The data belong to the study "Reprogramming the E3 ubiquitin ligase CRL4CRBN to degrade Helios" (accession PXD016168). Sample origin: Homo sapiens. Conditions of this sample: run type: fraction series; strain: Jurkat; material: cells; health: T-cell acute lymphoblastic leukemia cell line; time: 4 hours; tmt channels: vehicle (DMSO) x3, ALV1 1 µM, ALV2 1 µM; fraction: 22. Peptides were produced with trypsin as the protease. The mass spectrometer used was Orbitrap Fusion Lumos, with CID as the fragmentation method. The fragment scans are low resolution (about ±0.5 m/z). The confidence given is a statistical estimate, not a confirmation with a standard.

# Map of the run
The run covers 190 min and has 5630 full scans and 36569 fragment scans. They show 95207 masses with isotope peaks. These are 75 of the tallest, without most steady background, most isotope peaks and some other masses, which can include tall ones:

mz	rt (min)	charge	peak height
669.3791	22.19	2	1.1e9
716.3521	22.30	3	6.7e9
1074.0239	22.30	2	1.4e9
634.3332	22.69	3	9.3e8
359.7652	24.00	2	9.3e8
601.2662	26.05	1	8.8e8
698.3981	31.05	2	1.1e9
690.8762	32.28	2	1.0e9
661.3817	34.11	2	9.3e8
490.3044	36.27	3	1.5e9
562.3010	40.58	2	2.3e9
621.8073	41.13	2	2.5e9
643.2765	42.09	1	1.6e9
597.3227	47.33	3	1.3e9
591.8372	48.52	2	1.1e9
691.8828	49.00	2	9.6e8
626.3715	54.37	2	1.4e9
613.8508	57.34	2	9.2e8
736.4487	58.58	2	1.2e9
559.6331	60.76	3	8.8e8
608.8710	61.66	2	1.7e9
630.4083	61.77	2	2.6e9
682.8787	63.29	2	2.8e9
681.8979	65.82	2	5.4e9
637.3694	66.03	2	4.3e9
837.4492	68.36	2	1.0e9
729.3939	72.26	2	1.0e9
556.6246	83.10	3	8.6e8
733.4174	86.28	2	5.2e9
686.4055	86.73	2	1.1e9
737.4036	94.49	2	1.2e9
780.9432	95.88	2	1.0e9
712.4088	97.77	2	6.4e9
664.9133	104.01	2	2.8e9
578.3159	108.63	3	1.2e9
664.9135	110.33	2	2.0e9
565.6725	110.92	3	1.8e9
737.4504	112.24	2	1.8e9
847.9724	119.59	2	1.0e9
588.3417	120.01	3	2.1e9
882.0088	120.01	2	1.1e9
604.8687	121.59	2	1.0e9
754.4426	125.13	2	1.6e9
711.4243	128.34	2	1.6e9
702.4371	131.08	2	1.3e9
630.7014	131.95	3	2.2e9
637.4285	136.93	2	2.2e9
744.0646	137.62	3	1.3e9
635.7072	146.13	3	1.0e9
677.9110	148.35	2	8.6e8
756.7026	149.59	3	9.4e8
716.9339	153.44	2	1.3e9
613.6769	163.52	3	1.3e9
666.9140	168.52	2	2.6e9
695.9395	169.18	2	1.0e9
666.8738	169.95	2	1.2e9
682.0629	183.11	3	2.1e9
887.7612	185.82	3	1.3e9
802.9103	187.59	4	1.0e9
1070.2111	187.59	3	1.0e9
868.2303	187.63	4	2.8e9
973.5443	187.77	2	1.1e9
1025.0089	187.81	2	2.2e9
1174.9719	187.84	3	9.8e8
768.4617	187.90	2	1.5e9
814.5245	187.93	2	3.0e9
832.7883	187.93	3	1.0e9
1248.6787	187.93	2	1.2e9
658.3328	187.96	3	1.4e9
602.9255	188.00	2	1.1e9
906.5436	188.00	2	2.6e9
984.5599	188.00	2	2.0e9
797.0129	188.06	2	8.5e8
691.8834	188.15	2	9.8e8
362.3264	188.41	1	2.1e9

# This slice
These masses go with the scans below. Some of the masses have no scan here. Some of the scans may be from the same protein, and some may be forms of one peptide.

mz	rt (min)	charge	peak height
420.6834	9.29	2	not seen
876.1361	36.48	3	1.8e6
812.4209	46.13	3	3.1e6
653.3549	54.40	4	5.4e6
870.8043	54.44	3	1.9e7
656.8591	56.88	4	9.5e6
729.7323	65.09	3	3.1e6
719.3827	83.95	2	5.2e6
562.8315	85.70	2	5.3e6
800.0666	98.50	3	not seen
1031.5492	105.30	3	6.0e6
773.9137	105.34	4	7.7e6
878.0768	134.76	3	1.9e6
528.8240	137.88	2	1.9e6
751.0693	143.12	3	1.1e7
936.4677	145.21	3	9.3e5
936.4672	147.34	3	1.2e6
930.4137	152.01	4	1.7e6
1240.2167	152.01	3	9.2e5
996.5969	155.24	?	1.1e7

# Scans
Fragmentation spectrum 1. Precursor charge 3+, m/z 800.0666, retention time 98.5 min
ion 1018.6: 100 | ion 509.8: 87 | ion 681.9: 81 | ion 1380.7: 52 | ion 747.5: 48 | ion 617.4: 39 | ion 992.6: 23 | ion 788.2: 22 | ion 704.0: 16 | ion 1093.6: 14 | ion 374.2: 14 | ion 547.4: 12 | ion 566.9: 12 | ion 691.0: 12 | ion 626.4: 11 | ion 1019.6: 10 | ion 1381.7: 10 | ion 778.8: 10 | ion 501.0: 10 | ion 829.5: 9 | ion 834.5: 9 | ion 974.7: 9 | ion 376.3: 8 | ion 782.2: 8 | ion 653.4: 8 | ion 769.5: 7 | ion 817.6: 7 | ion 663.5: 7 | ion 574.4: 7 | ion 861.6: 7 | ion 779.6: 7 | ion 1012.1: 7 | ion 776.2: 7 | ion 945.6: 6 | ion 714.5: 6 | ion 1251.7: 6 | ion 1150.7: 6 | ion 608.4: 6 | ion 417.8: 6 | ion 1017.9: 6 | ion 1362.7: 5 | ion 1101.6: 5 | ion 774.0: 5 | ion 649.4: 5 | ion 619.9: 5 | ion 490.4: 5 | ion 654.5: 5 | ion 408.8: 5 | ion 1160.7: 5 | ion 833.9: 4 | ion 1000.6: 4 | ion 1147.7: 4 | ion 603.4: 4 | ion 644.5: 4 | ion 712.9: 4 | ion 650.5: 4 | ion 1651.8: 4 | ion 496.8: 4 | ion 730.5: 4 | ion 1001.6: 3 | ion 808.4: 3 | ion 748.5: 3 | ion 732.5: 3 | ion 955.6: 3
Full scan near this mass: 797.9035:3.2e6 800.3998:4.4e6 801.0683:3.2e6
Candidate: [TMT6plex]-EIEIDYTGTEPSSPC[Carbamidomethyl]NK[TMT6plex]
Assignment confidence: high
Not ruled out: none
Protein: Cell cycle control protein 50A (TMEM30A, Q9NV96)
Labelled peaks: 374.2 y4 2+, 376.3 y1, 417.8 y5 2+, 490.4 y2, 509.8 y7 2+, 547.4 b7 2+, 566.9 b8-H2O 2+, 574.4 y8 2+, 617.4 b9-H2O 2+, 626.4 b9 2+, 644.5 y10-H2O 2+, 653.4 y10 2+, 681.9 b10-H2O 2+, 691.0 b10 2+, 704.0 y11 2+, 714.5 b4, 747.5 y4, 748.5 y4 13C, 774.0 b12-H2O 2+, 829.5 b5, 834.5 y5, 974.7 b6-H2O, 992.6 b6, 1000.6 y7-H2O, 1018.6 y7, 1019.6 y7 13C, 1093.6 b7, 1147.7 y8, 1150.7 b8, 1251.7 b9, 1362.7 b10-H2O, 1380.7 b10, 1381.7 b10 13C, 1651.8 b13

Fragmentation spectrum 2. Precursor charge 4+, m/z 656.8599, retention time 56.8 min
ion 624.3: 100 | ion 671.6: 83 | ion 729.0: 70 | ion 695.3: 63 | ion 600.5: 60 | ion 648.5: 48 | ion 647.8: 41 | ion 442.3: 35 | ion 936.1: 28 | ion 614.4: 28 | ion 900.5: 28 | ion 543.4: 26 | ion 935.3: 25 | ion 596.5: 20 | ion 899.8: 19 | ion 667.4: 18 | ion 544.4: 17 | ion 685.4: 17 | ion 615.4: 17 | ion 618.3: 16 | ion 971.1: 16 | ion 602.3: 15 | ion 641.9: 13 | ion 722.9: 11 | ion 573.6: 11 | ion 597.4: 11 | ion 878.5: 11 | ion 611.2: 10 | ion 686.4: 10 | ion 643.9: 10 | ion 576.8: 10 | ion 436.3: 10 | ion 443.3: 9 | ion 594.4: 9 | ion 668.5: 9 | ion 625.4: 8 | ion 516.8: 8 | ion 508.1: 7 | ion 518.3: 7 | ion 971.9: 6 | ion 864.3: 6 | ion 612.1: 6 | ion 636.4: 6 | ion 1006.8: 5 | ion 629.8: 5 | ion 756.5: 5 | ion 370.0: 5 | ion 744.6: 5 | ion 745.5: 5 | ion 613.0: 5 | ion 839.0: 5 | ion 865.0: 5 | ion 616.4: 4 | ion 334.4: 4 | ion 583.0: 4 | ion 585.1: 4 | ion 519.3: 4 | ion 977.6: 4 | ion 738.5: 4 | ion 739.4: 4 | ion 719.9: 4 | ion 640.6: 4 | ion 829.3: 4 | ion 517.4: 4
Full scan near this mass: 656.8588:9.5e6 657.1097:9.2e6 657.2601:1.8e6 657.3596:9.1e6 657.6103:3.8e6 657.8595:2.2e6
Candidate: [TMT6plex]-VANTSTQTMGPR[Methyl]PAAAAAAATPAVR
Assignment confidence: very low
Not ruled out: none
Protein: Polyadenylate-binding protein 1 (PABPC1, P11940), if the peptide is right
Labelled peaks: 442.3 y4, 443.3 y4 13C, 543.4 y5, 596.5 y6-H2O, 614.4 y6, 641.9 y20 3+, 667.4 y7-H2O, 668.5 y7-H2O 13C, 685.4 y7, 738.5 y8-H2O, 744.6 b12 2+, 756.5 y8, 899.8 b16 2+, 935.3 b17 2+

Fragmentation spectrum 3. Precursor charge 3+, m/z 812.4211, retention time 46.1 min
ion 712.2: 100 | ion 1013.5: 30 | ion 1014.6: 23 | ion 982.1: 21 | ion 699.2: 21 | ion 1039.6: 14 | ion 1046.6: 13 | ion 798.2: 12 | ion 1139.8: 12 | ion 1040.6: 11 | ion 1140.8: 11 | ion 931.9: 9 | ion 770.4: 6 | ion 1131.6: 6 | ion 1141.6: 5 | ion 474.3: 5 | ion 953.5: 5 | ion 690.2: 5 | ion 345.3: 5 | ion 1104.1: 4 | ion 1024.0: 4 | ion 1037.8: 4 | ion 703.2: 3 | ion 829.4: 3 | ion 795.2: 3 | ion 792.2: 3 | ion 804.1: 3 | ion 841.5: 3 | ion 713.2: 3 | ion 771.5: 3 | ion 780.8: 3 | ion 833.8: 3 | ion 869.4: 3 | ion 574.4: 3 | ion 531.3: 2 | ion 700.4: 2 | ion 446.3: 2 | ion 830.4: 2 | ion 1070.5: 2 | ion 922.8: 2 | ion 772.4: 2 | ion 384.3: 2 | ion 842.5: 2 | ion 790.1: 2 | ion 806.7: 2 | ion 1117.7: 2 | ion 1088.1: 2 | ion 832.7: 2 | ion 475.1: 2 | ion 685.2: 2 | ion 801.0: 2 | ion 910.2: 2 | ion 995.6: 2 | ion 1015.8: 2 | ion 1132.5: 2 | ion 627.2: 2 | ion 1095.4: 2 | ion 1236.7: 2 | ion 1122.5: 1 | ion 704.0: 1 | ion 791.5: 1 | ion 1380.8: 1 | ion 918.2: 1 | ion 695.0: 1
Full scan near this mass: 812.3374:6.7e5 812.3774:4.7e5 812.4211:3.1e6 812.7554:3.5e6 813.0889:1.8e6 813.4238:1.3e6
Candidate: [TMT6plex]-DEGPAAAGDGLGRPLGPTPSQSR
Assignment confidence: high
Not ruled out: none
Protein: Solute carrier family 12 member 2 (SLC12A2, P55011)
Labelled peaks: 345.3 b1, 446.3 a2, 474.3 b2, 475.1 b2 13C, 531.3 b3, 574.4 y5, 699.2 b13 2+, 712.2 y14 2+, 770.4 b6, 771.5 b6 13C, 798.2 y16 2+, 804.1 b15 2+, 829.4 y8, 841.5 b7, 931.9 b18 2+, 1013.5 b9, 1014.6 b9 13C, 1039.6 y10, 1040.6 y10 13C, 1070.5 b10

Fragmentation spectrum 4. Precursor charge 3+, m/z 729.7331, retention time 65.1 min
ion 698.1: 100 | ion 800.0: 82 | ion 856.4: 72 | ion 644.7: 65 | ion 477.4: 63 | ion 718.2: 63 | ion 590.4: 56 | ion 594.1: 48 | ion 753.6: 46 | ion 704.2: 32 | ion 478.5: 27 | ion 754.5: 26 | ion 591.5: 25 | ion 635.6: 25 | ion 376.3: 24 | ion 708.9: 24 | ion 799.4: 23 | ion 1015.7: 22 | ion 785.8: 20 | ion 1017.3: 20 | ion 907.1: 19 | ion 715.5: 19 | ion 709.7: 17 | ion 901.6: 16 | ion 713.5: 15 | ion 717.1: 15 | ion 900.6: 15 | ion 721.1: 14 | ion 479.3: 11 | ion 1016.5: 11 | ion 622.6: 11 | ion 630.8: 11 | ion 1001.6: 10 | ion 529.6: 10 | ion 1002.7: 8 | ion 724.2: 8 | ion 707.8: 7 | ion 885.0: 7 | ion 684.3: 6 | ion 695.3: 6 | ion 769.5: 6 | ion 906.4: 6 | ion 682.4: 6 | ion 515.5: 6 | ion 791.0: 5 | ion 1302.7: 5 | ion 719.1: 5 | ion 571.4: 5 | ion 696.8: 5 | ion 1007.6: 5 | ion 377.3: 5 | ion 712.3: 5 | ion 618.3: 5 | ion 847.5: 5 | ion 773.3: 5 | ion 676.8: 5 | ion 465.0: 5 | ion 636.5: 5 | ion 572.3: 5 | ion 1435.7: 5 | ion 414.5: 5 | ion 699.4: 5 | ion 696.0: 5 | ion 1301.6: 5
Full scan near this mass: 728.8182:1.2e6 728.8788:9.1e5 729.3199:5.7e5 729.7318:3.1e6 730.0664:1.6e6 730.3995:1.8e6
Candidate: [TMT6plex]-RGQQQETETFYLTK[TMT6plex]
Assignment confidence: high
Not ruled out: none
Protein: Rho GTPase-activating protein 4 (ARHGAP4, P98171)
Labelled peaks: 376.3 y1, 414.5 b5 2+, 477.4 y2, 478.5 y2 13C, 529.6 b7 2+, 571.4 b3, 590.4 y3, 591.5 y3 13C, 594.1 b8 2+, 635.6 b9-H2O 2+, 644.7 b9 2+, 682.4 b4-NH3, 699.4 b4, 708.9 b10-H2O 2+, 718.2 b10 2+, 753.6 y4, 754.5 y4 13C, 799.4 b11 2+, 856.4 b12 2+, 900.6 y5, 901.6 y13 2+, 906.4 b13 2+, 1001.6 y6, 1002.7 y6 13C

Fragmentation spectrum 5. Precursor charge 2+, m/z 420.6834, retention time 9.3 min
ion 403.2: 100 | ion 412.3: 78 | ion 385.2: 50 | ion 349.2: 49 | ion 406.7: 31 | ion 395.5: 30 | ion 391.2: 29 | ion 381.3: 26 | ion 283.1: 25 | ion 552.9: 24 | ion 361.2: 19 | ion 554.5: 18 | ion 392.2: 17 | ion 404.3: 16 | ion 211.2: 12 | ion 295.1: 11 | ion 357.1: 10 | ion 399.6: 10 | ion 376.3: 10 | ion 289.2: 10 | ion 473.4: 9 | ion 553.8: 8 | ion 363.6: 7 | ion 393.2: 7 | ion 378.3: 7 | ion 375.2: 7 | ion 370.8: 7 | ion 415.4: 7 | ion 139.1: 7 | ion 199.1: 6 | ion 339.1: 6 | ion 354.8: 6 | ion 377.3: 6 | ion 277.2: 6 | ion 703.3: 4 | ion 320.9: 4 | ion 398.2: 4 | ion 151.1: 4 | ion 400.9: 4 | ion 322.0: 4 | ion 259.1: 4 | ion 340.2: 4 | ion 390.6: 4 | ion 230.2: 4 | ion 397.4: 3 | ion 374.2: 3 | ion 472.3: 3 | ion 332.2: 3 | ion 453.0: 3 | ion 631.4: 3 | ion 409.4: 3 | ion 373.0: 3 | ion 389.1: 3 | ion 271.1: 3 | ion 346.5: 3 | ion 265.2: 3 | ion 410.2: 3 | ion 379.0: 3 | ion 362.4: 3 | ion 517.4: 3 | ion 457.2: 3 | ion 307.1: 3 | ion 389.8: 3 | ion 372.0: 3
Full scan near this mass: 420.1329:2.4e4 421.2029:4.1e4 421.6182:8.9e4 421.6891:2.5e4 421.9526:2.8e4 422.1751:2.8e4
Candidate: no peptide assigned

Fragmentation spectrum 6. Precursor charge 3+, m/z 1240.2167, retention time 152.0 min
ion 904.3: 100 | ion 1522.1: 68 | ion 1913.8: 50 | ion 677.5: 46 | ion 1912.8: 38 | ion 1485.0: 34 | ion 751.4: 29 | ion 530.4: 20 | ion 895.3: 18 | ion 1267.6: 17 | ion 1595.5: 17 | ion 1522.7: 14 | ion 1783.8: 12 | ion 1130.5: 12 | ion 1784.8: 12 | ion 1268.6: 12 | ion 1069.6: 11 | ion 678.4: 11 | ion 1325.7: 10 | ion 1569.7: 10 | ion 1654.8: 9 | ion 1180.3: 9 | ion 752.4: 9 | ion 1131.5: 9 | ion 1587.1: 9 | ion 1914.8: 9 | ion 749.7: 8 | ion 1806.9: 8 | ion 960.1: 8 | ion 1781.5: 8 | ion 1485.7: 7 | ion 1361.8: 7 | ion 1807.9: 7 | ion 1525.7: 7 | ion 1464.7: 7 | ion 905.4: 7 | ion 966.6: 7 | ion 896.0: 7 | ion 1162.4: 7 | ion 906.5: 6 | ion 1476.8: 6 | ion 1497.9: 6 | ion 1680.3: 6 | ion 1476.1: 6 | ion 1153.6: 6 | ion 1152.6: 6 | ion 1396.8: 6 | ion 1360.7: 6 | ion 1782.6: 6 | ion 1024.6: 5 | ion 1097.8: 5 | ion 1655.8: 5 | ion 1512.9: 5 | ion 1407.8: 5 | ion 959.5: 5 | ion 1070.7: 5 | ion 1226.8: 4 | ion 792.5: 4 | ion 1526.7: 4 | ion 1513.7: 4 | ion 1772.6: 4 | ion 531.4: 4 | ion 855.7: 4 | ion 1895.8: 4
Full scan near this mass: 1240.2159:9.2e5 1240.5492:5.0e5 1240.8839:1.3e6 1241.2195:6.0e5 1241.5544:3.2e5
Candidate: [TMT6plex]-MAGFDGSAWDEEEEEPPDHQYYNDFPGK[TMT6plex]
Assignment confidence: high
Not ruled out: none
Protein: SHC-transforming protein 1 (SHC1, P29353)
Labelled peaks: 530.4 y3, 531.4 y3 13C, 677.5 y4, 678.4 y4 13C, 749.7 y10 2+, 751.4 b5, 752.4 b5 13C, 792.5 y5, 895.3 b7, 904.3 y13 2+, 959.5 y14-H2O 2+, 966.6 b8, 1069.6 y7, 1070.7 y7 13C, 1097.8 y16 2+, 1152.6 b9, 1162.4 y17 2+, 1180.3 b19 2+, 1226.8 y18 2+, 1267.6 b10, 1268.6 b10 13C, 1325.7 b21 2+, 1360.7 y9, 1396.8 b11, 1485.0 y23 2+, 1497.9 y10, 1522.1 b24 2+, 1525.7 b12, 1526.7 b12 13C, 1595.5 b25 2+, 1654.8 b13, 1655.8 b13 13C, 1783.8 b14, 1784.8 b14 13C, 1806.9 y13, 1807.9 y13 13C, 1912.8 b15, 1913.8 b15 13C

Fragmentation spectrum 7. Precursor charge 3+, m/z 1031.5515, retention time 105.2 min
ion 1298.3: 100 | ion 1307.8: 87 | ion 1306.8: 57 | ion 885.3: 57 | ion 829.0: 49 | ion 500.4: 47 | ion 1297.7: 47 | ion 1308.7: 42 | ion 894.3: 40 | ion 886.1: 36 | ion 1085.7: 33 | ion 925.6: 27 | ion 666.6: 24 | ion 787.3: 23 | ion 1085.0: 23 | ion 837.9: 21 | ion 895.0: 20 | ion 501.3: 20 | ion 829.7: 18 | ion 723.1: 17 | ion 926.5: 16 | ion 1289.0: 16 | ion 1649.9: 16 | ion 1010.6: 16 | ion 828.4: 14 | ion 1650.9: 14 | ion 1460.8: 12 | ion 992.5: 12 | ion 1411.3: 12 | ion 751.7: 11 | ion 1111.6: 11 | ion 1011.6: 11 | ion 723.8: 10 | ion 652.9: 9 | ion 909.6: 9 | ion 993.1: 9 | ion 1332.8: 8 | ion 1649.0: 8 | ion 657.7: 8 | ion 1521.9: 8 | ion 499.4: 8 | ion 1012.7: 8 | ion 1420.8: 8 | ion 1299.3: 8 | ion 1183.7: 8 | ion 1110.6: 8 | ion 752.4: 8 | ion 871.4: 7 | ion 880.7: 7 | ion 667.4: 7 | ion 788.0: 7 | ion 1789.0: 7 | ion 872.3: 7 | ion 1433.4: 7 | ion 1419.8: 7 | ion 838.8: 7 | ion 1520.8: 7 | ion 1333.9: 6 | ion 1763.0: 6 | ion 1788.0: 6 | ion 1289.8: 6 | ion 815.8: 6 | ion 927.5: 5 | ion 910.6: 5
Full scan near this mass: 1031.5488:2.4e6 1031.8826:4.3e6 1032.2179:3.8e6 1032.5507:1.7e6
Candidate: [TMT6plex]-PTAPNAQTPSHLGATLPVGQPVGGDPEVR
Assignment confidence: high
Not ruled out: none
Protein: SHC-transforming protein 1 (SHC1, P29353)
Labelled peaks: 499.4 b3, 500.4 y4, 501.3 y4 13C, 666.6 b11 2+, 751.7 b13 2+, 787.3 b14 2+, 828.4 y8 or b15-H2O 2+, 885.3 b16-H2O 2+, 894.3 b16 2+, 909.6 b7, 910.6 b7 13C, 925.6 y9, 926.5 y9 13C, 992.5 b18 2+ or b8-H2O, 1010.6 b8, 1011.6 b8 13C, 1085.0 b20 2+, 1110.6 y11, 1297.7 y26 2+ or b25 2+, 1306.8 y13, 1419.8 y14, 1520.8 y15, 1649.0 y17

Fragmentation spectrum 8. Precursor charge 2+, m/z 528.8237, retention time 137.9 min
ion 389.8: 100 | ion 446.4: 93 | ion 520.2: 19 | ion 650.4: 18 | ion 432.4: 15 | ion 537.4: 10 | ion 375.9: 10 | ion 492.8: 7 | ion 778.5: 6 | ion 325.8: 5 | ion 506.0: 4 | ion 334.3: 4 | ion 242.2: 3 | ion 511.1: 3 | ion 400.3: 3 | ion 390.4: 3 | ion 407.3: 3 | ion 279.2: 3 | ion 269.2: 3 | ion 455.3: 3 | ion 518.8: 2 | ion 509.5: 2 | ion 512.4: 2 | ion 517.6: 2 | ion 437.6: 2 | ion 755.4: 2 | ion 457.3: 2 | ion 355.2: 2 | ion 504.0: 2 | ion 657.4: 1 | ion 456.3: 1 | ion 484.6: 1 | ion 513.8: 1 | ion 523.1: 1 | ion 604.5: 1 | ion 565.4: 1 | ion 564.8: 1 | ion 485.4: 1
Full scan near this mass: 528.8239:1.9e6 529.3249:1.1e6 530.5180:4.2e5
Candidate: [TMT6plex]-AVHLQLF
Assignment confidence: high
Not ruled out: none
Protein: DENN domain-containing protein 1C (DENND1C, Q8IV53)
Labelled peaks: 279.2 y2, 325.8 b4 2+, 389.8 b5 2+, 400.3 b2, 407.3 y3, 446.4 b6 2+, 537.4 b3, 650.4 b4, 778.5 b5

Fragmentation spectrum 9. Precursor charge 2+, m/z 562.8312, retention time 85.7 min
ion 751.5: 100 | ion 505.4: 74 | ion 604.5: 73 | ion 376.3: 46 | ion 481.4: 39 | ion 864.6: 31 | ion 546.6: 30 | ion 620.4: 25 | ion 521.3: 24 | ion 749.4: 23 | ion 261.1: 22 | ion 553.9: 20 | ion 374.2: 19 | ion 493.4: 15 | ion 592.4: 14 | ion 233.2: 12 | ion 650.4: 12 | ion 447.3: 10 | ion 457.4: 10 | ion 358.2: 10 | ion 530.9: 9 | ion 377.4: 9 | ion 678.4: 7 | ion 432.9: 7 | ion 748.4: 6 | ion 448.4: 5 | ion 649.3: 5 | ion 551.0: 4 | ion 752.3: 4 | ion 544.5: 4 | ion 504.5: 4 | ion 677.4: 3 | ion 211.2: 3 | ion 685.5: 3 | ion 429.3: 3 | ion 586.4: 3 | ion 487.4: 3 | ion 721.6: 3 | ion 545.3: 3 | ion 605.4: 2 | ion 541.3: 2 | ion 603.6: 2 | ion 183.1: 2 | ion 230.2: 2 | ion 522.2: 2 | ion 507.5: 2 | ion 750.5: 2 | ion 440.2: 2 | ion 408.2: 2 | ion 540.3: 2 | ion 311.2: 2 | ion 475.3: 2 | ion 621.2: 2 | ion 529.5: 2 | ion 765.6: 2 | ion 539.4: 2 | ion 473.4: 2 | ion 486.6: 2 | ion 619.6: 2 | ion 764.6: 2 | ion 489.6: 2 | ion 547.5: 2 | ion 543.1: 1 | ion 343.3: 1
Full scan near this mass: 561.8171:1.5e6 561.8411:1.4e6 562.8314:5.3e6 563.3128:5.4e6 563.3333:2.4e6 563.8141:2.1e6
Candidate: YPIFVEK[TMT6plex]
Assignment confidence: high
Not ruled out: none
Protein: 26S proteasome non-ATPase regulatory subunit 5 (PSMD5, Q16401)
Labelled peaks: 233.2 a2, 261.1 b2, 358.2 y1-H2O, 374.2 b3, 376.3 y1, 377.4 y1 13C, 432.9 y5 2+, 481.4 y6 2+, 487.4 y2-H2O, 493.4 a4, 505.4 y2, 521.3 b4, 522.2 b4 13C, 553.9 precursor-H2O 2+, 586.4 y3-H2O, 592.4 a5, 604.5 y3, 605.4 y3 13C, 620.4 b5, 621.2 b5 13C, 749.4 b6, 750.5 b6 13C, 751.5 y4, 752.3 y4 13C, 864.6 y5

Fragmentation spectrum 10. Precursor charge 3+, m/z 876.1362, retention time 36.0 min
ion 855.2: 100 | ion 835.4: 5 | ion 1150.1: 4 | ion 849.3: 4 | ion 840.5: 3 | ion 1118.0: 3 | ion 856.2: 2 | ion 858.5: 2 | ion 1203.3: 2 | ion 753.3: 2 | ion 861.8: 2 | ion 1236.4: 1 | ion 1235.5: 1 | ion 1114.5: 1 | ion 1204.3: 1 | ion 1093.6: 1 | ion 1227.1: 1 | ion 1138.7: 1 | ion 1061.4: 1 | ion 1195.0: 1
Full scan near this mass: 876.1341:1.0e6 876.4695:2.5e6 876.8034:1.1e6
Candidate: [TMT6plex]-VANTSTQTM[Oxidation]GPRPAAAAAAATPAVR
Assignment confidence: low
Not ruled out: none
Protein: Polyadenylate-binding protein 1 (PABPC1, P11940), if the peptide is right
Labelled peaks: no ion series assigned

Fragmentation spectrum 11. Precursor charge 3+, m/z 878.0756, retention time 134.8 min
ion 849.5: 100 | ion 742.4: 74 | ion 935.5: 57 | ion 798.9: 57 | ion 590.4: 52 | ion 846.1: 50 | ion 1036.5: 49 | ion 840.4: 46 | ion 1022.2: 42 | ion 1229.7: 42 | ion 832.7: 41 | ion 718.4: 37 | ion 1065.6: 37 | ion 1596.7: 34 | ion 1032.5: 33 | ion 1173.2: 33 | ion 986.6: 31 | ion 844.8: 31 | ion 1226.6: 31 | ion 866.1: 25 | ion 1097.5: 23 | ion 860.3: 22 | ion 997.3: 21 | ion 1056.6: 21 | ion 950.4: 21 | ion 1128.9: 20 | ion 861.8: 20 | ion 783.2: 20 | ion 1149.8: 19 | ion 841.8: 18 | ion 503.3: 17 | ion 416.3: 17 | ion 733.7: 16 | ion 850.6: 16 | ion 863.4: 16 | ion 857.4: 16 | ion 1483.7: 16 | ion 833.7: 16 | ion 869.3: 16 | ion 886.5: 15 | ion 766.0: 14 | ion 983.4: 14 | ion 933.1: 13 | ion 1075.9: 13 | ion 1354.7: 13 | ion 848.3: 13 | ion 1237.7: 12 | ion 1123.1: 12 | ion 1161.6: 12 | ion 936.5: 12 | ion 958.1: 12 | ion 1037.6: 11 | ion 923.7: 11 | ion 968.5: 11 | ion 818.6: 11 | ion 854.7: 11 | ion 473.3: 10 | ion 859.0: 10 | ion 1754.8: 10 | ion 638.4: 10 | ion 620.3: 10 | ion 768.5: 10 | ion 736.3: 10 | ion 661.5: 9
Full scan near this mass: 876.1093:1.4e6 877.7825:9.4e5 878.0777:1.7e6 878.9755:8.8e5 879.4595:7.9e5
Candidate: [TMT6plex]-GEGFSDQFEQEITGC[Carbamidomethyl]GASSGALR
Assignment confidence: high
Not ruled out: none
Protein: DENN domain-containing protein 1C (DENND1C, Q8IV53)
Labelled peaks: 416.3 y4 or b2, 473.3 b3, 503.3 y5, 590.4 y6, 620.3 b4, 661.5 y7, 718.4 y8, 742.4 b11 2+, 768.5 y15 2+, 798.9 b12 2+, 840.4 b13-H2O 2+, 841.8 y16 2+, 849.5 b13 2+, 935.5 y10, 936.5 y10 13C, 950.4 b7, 958.1 b15 2+, 986.6 b16 2+, 1022.2 b17 2+, 1036.5 y11, 1037.6 y11 13C, 1056.6 b18-H2O 2+, 1065.6 b18 2+, 1097.5 b8, 1173.2 b21 2+, 1226.6 b9, 1229.7 b22 2+, 1354.7 b10, 1483.7 b11, 1596.7 b12, 1754.8 b14

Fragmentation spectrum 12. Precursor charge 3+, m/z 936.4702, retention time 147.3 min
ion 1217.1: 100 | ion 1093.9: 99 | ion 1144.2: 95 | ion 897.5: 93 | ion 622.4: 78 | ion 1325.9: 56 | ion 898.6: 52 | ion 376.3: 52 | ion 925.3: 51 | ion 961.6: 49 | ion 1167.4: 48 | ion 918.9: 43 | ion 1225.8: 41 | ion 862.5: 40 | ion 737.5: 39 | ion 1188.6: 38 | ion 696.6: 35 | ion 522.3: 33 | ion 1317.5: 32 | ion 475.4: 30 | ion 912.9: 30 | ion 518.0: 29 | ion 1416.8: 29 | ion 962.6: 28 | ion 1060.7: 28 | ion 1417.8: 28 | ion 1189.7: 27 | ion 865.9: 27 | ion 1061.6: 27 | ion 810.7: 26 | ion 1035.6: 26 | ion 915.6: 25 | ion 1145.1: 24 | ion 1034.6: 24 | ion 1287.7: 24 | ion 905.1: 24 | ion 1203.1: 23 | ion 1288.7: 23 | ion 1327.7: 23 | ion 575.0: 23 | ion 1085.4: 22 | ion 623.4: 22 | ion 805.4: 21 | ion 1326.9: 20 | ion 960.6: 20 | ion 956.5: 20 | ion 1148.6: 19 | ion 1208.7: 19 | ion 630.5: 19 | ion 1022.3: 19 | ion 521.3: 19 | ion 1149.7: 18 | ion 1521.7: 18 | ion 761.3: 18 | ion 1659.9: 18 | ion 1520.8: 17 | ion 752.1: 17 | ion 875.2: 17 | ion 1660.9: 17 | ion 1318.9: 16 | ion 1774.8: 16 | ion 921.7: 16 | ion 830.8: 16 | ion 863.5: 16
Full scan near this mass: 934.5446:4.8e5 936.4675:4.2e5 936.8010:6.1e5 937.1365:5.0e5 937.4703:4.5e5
Candidate: [TMT6plex]-Q[Deamidated]YPWGVVQVENENHC[Carbamidomethyl]DFVK[TMT6plex]
Assignment confidence: medium
Not ruled out: none
Protein: Septin-8 (SEPTIN8, Q92599) (or a close relative), if the peptide is right
Labelled peaks: 376.3 y1, 475.4 y2, 518.0 y6 2+, 522.3 b2, 575.0 y7 2+, 622.4 y3, 623.4 y3 13C, 696.6 y9 2+, 737.5 y4, 752.1 y10-H2O 2+, 761.3 y10 2+, 805.4 b4, 810.7 y11 2+, 830.8 b12 2+, 862.5 b5, 863.5 b5 13C, 897.5 y5, 898.6 y5 13C, 961.6 b6, 962.6 b6 13C, 1034.6 y6, 1060.7 b7, 1093.9 b16 2+, 1148.6 y7, 1167.4 b17 2+, 1188.6 b8, 1189.7 b8 13C, 1287.7 b9, 1288.7 b9 13C, 1416.8 b10, 1417.8 b10 13C, 1520.8 y10, 1521.7 y10 13C, 1659.9 b12, 1660.9 b12 13C

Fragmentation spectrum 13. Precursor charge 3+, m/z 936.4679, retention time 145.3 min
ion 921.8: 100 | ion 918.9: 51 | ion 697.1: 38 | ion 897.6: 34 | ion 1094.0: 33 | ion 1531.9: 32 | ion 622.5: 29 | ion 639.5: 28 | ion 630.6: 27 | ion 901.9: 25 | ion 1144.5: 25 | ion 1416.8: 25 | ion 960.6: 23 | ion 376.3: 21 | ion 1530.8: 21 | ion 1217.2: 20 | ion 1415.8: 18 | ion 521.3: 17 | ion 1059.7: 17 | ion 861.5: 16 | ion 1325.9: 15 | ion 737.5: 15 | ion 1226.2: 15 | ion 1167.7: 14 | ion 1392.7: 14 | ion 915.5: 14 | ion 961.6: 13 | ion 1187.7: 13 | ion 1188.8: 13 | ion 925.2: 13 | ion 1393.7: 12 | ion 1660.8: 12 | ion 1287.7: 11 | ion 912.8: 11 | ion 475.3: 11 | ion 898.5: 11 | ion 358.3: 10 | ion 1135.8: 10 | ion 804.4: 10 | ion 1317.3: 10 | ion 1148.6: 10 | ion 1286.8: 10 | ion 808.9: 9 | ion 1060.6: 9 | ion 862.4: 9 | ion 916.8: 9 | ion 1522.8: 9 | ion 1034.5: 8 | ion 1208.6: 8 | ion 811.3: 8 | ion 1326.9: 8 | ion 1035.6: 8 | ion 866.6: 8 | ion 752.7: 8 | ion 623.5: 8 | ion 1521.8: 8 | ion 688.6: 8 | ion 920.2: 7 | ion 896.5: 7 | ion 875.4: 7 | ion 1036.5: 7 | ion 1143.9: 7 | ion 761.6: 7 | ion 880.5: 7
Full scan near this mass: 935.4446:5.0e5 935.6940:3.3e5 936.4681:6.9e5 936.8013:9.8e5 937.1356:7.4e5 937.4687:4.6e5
Candidate: [TMT6plex]-QYPWGVVQVEN[Deamidated]ENHC[Carbamidomethyl]DFVK[TMT6plex]
Assignment confidence: fairly high
Not ruled out: none
Protein: Septin-8 (SEPTIN8, Q92599) (or a close relative)
Labelled peaks: 358.3 b1, 376.3 y1, 475.3 y2, 521.3 b2, 622.5 y3, 623.5 y3 13C, 639.5 y8 2+, 697.1 y9 2+, 737.5 y4, 761.6 y10 2+, 804.4 b4, 861.5 b5, 862.4 b5 13C, 880.5 y5-NH3, 897.6 y5, 898.5 y5 13C, 915.5 y13-H2O 2+, 960.6 b6, 961.6 b6 13C, 1034.5 y6, 1059.7 b7, 1060.6 b7 13C, 1144.5 y17 2+, 1148.6 y7, 1187.7 b8, 1286.8 b9, 1392.7 y9, 1393.7 y9 13C, 1415.8 b10, 1521.8 y10, 1522.8 y10 13C, 1530.8 b11

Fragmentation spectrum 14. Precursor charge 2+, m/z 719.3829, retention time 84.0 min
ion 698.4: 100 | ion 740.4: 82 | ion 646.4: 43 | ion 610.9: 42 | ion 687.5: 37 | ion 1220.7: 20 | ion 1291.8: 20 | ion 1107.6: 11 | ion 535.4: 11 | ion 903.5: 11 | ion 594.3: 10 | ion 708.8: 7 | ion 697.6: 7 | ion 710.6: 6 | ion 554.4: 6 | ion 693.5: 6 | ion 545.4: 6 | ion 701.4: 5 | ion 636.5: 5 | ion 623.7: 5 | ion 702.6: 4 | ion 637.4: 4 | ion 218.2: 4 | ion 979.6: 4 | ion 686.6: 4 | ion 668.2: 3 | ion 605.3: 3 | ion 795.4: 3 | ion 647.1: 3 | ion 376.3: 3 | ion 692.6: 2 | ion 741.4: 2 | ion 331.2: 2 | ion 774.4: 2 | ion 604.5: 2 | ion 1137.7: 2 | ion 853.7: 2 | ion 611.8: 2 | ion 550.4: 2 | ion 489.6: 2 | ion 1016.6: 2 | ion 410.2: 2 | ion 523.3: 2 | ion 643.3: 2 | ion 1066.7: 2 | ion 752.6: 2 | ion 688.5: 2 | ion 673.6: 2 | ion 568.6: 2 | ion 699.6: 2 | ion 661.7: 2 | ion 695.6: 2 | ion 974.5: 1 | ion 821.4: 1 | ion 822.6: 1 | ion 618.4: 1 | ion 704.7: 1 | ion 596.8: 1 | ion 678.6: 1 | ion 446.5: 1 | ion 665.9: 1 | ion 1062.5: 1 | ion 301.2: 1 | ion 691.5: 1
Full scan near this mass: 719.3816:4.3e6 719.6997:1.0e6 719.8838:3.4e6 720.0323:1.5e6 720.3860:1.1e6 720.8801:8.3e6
Candidate: [TMT6plex]-AAYYPPSQIAQ
Assignment confidence: high
Not ruled out: none
Protein: Polyadenylate-binding protein 1 (PABPC1, P11940)
Labelled peaks: 218.2 y2, 331.2 y3, 535.4 b3, 698.4 b4, 699.6 b4 13C, 710.6 precursor-H2O 2+, 740.4 y7, 741.4 y7 13C, 795.4 b5, 903.5 y8, 979.6 b7, 1107.6 b8, 1137.7 y10, 1220.7 b9, 1291.8 b10

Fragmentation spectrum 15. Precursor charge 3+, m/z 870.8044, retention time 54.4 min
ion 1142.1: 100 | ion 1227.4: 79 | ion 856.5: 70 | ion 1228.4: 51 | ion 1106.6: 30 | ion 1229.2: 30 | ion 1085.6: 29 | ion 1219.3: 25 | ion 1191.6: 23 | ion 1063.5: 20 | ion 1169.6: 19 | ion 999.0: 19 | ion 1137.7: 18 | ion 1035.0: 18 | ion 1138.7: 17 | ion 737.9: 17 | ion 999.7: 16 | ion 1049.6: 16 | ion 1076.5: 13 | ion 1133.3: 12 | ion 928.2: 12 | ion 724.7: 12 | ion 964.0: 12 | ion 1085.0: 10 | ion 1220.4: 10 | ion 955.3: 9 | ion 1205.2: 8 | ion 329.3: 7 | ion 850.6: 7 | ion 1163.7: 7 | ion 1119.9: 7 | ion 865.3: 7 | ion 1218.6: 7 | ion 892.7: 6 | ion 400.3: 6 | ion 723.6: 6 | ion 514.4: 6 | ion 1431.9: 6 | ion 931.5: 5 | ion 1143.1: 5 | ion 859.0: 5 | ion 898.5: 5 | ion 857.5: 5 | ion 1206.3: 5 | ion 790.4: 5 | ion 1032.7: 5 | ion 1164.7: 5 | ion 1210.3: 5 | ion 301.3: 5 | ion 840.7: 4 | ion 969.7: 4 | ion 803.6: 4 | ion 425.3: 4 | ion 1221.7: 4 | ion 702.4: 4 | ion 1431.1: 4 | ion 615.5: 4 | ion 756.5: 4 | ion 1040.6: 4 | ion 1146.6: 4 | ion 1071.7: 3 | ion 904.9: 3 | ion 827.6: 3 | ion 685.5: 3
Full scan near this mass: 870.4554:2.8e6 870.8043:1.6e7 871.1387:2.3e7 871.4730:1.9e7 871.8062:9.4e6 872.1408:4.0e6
Candidate: [TMT6plex]-VANTSTQTMGPRPAAAAAAATPAVR
Assignment confidence: high
Not ruled out: none
Protein: Polyadenylate-binding protein 1 (PABPC1, P11940)
Labelled peaks: 301.3 a1, 329.3 b1, 400.3 b2, 425.3 y4-NH3, 514.4 b3, 615.5 b4, 685.5 y7, 702.4 b5, 724.7 y16 2+, 737.9 b12 2+ or y23 3+, 756.5 y8, 803.6 b6, 827.6 y9, 840.7 y18 2+, 856.5 b15 2+, 892.7 b16 2+, 898.5 y10, 928.2 b17 2+, 931.5 b7, 955.3 y20 2+, 969.7 y11, 999.0 b19 2+ or y21 2+, 1032.7 b8, 1035.0 b20 2+, 1040.6 y12, 1076.5 b21-H2O 2+ or b21-NH3 2+, 1085.0 b21 2+, 1137.7 y13, 1146.6 b9-NH3, 1163.7 b9, 1164.7 b9 13C, 1169.6 b23 2+, 1218.6 b24 2+

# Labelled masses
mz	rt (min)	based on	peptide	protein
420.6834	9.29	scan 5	unknown	-
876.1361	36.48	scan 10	[TMT6plex]-VANTSTQTM[Oxidation]GPRPAAAAAAATPAVR (uncertain)	PABPC1, if the peptide is right
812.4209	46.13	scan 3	[TMT6plex]-DEGPAAAGDGLGRPLGPTPSQSR	SLC12A2
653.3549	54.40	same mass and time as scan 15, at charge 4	[TMT6plex]-VANTSTQTMGPRPAAAAAAATPAVR	PABPC1
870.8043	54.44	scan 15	[TMT6plex]-VANTSTQTMGPRPAAAAAAATPAVR	PABPC1
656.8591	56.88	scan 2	[TMT6plex]-VANTSTQTMGPR[Methyl]PAAAAAAATPAVR (only a guess)	PABPC1, if the peptide is right
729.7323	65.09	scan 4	[TMT6plex]-RGQQQETETFYLTK[TMT6plex]	ARHGAP4
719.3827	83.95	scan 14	[TMT6plex]-AAYYPPSQIAQ	PABPC1
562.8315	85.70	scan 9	YPIFVEK[TMT6plex]	PSMD5
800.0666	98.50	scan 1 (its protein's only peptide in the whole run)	[TMT6plex]-EIEIDYTGTEPSSPC[Carbamidomethyl]NK[TMT6plex]	TMEM30A (rests on one peptide)
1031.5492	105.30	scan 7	[TMT6plex]-PTAPNAQTPSHLGATLPVGQPVGGDPEVR	SHC1
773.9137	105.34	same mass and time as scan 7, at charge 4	[TMT6plex]-PTAPNAQTPSHLGATLPVGQPVGGDPEVR	SHC1
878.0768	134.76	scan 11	[TMT6plex]-GEGFSDQFEQEITGC[Carbamidomethyl]GASSGALR	DENND1C
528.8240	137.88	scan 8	[TMT6plex]-AVHLQLF	DENND1C
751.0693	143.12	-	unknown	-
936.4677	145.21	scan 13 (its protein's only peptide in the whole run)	[TMT6plex]-QYPWGVVQVEN[Deamidated]ENHC[Carbamidomethyl]DFVK[TMT6plex]	SEPTIN8 (or a close relative) (rests on one peptide)
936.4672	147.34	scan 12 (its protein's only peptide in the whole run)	[TMT6plex]-Q[Deamidated]YPWGVVQVENENHC[Carbamidomethyl]DFVK[TMT6plex] (uncertain)	SEPTIN8 (or a close relative), if the peptide is right (rests on one peptide)
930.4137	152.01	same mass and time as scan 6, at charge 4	[TMT6plex]-MAGFDGSAWDEEEEEPPDHQYYNDFPGK[TMT6plex]	SHC1
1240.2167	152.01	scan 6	[TMT6plex]-MAGFDGSAWDEEEEEPPDHQYYNDFPGK[TMT6plex]	SHC1
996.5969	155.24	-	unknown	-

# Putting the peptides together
- Scans 6 and 7: 2 peptides of SHC-transforming protein 1 (SHC1, P29353). These scans cover residues 329-356 and 379-407 of its 583 residues.
- Scans 8 and 11: 2 peptides of DENN domain-containing protein 1C (DENND1C, Q8IV53). These scans cover residues 378-384 and 398-420 of its 801 residues.
- Scans 14 and 15: 2 peptides of Polyadenylate-binding protein 1 (PABPC1, P11940). These scans cover residues 420-430 and 482-506 of its 636 residues. Scans 2 and 10 may belong here too.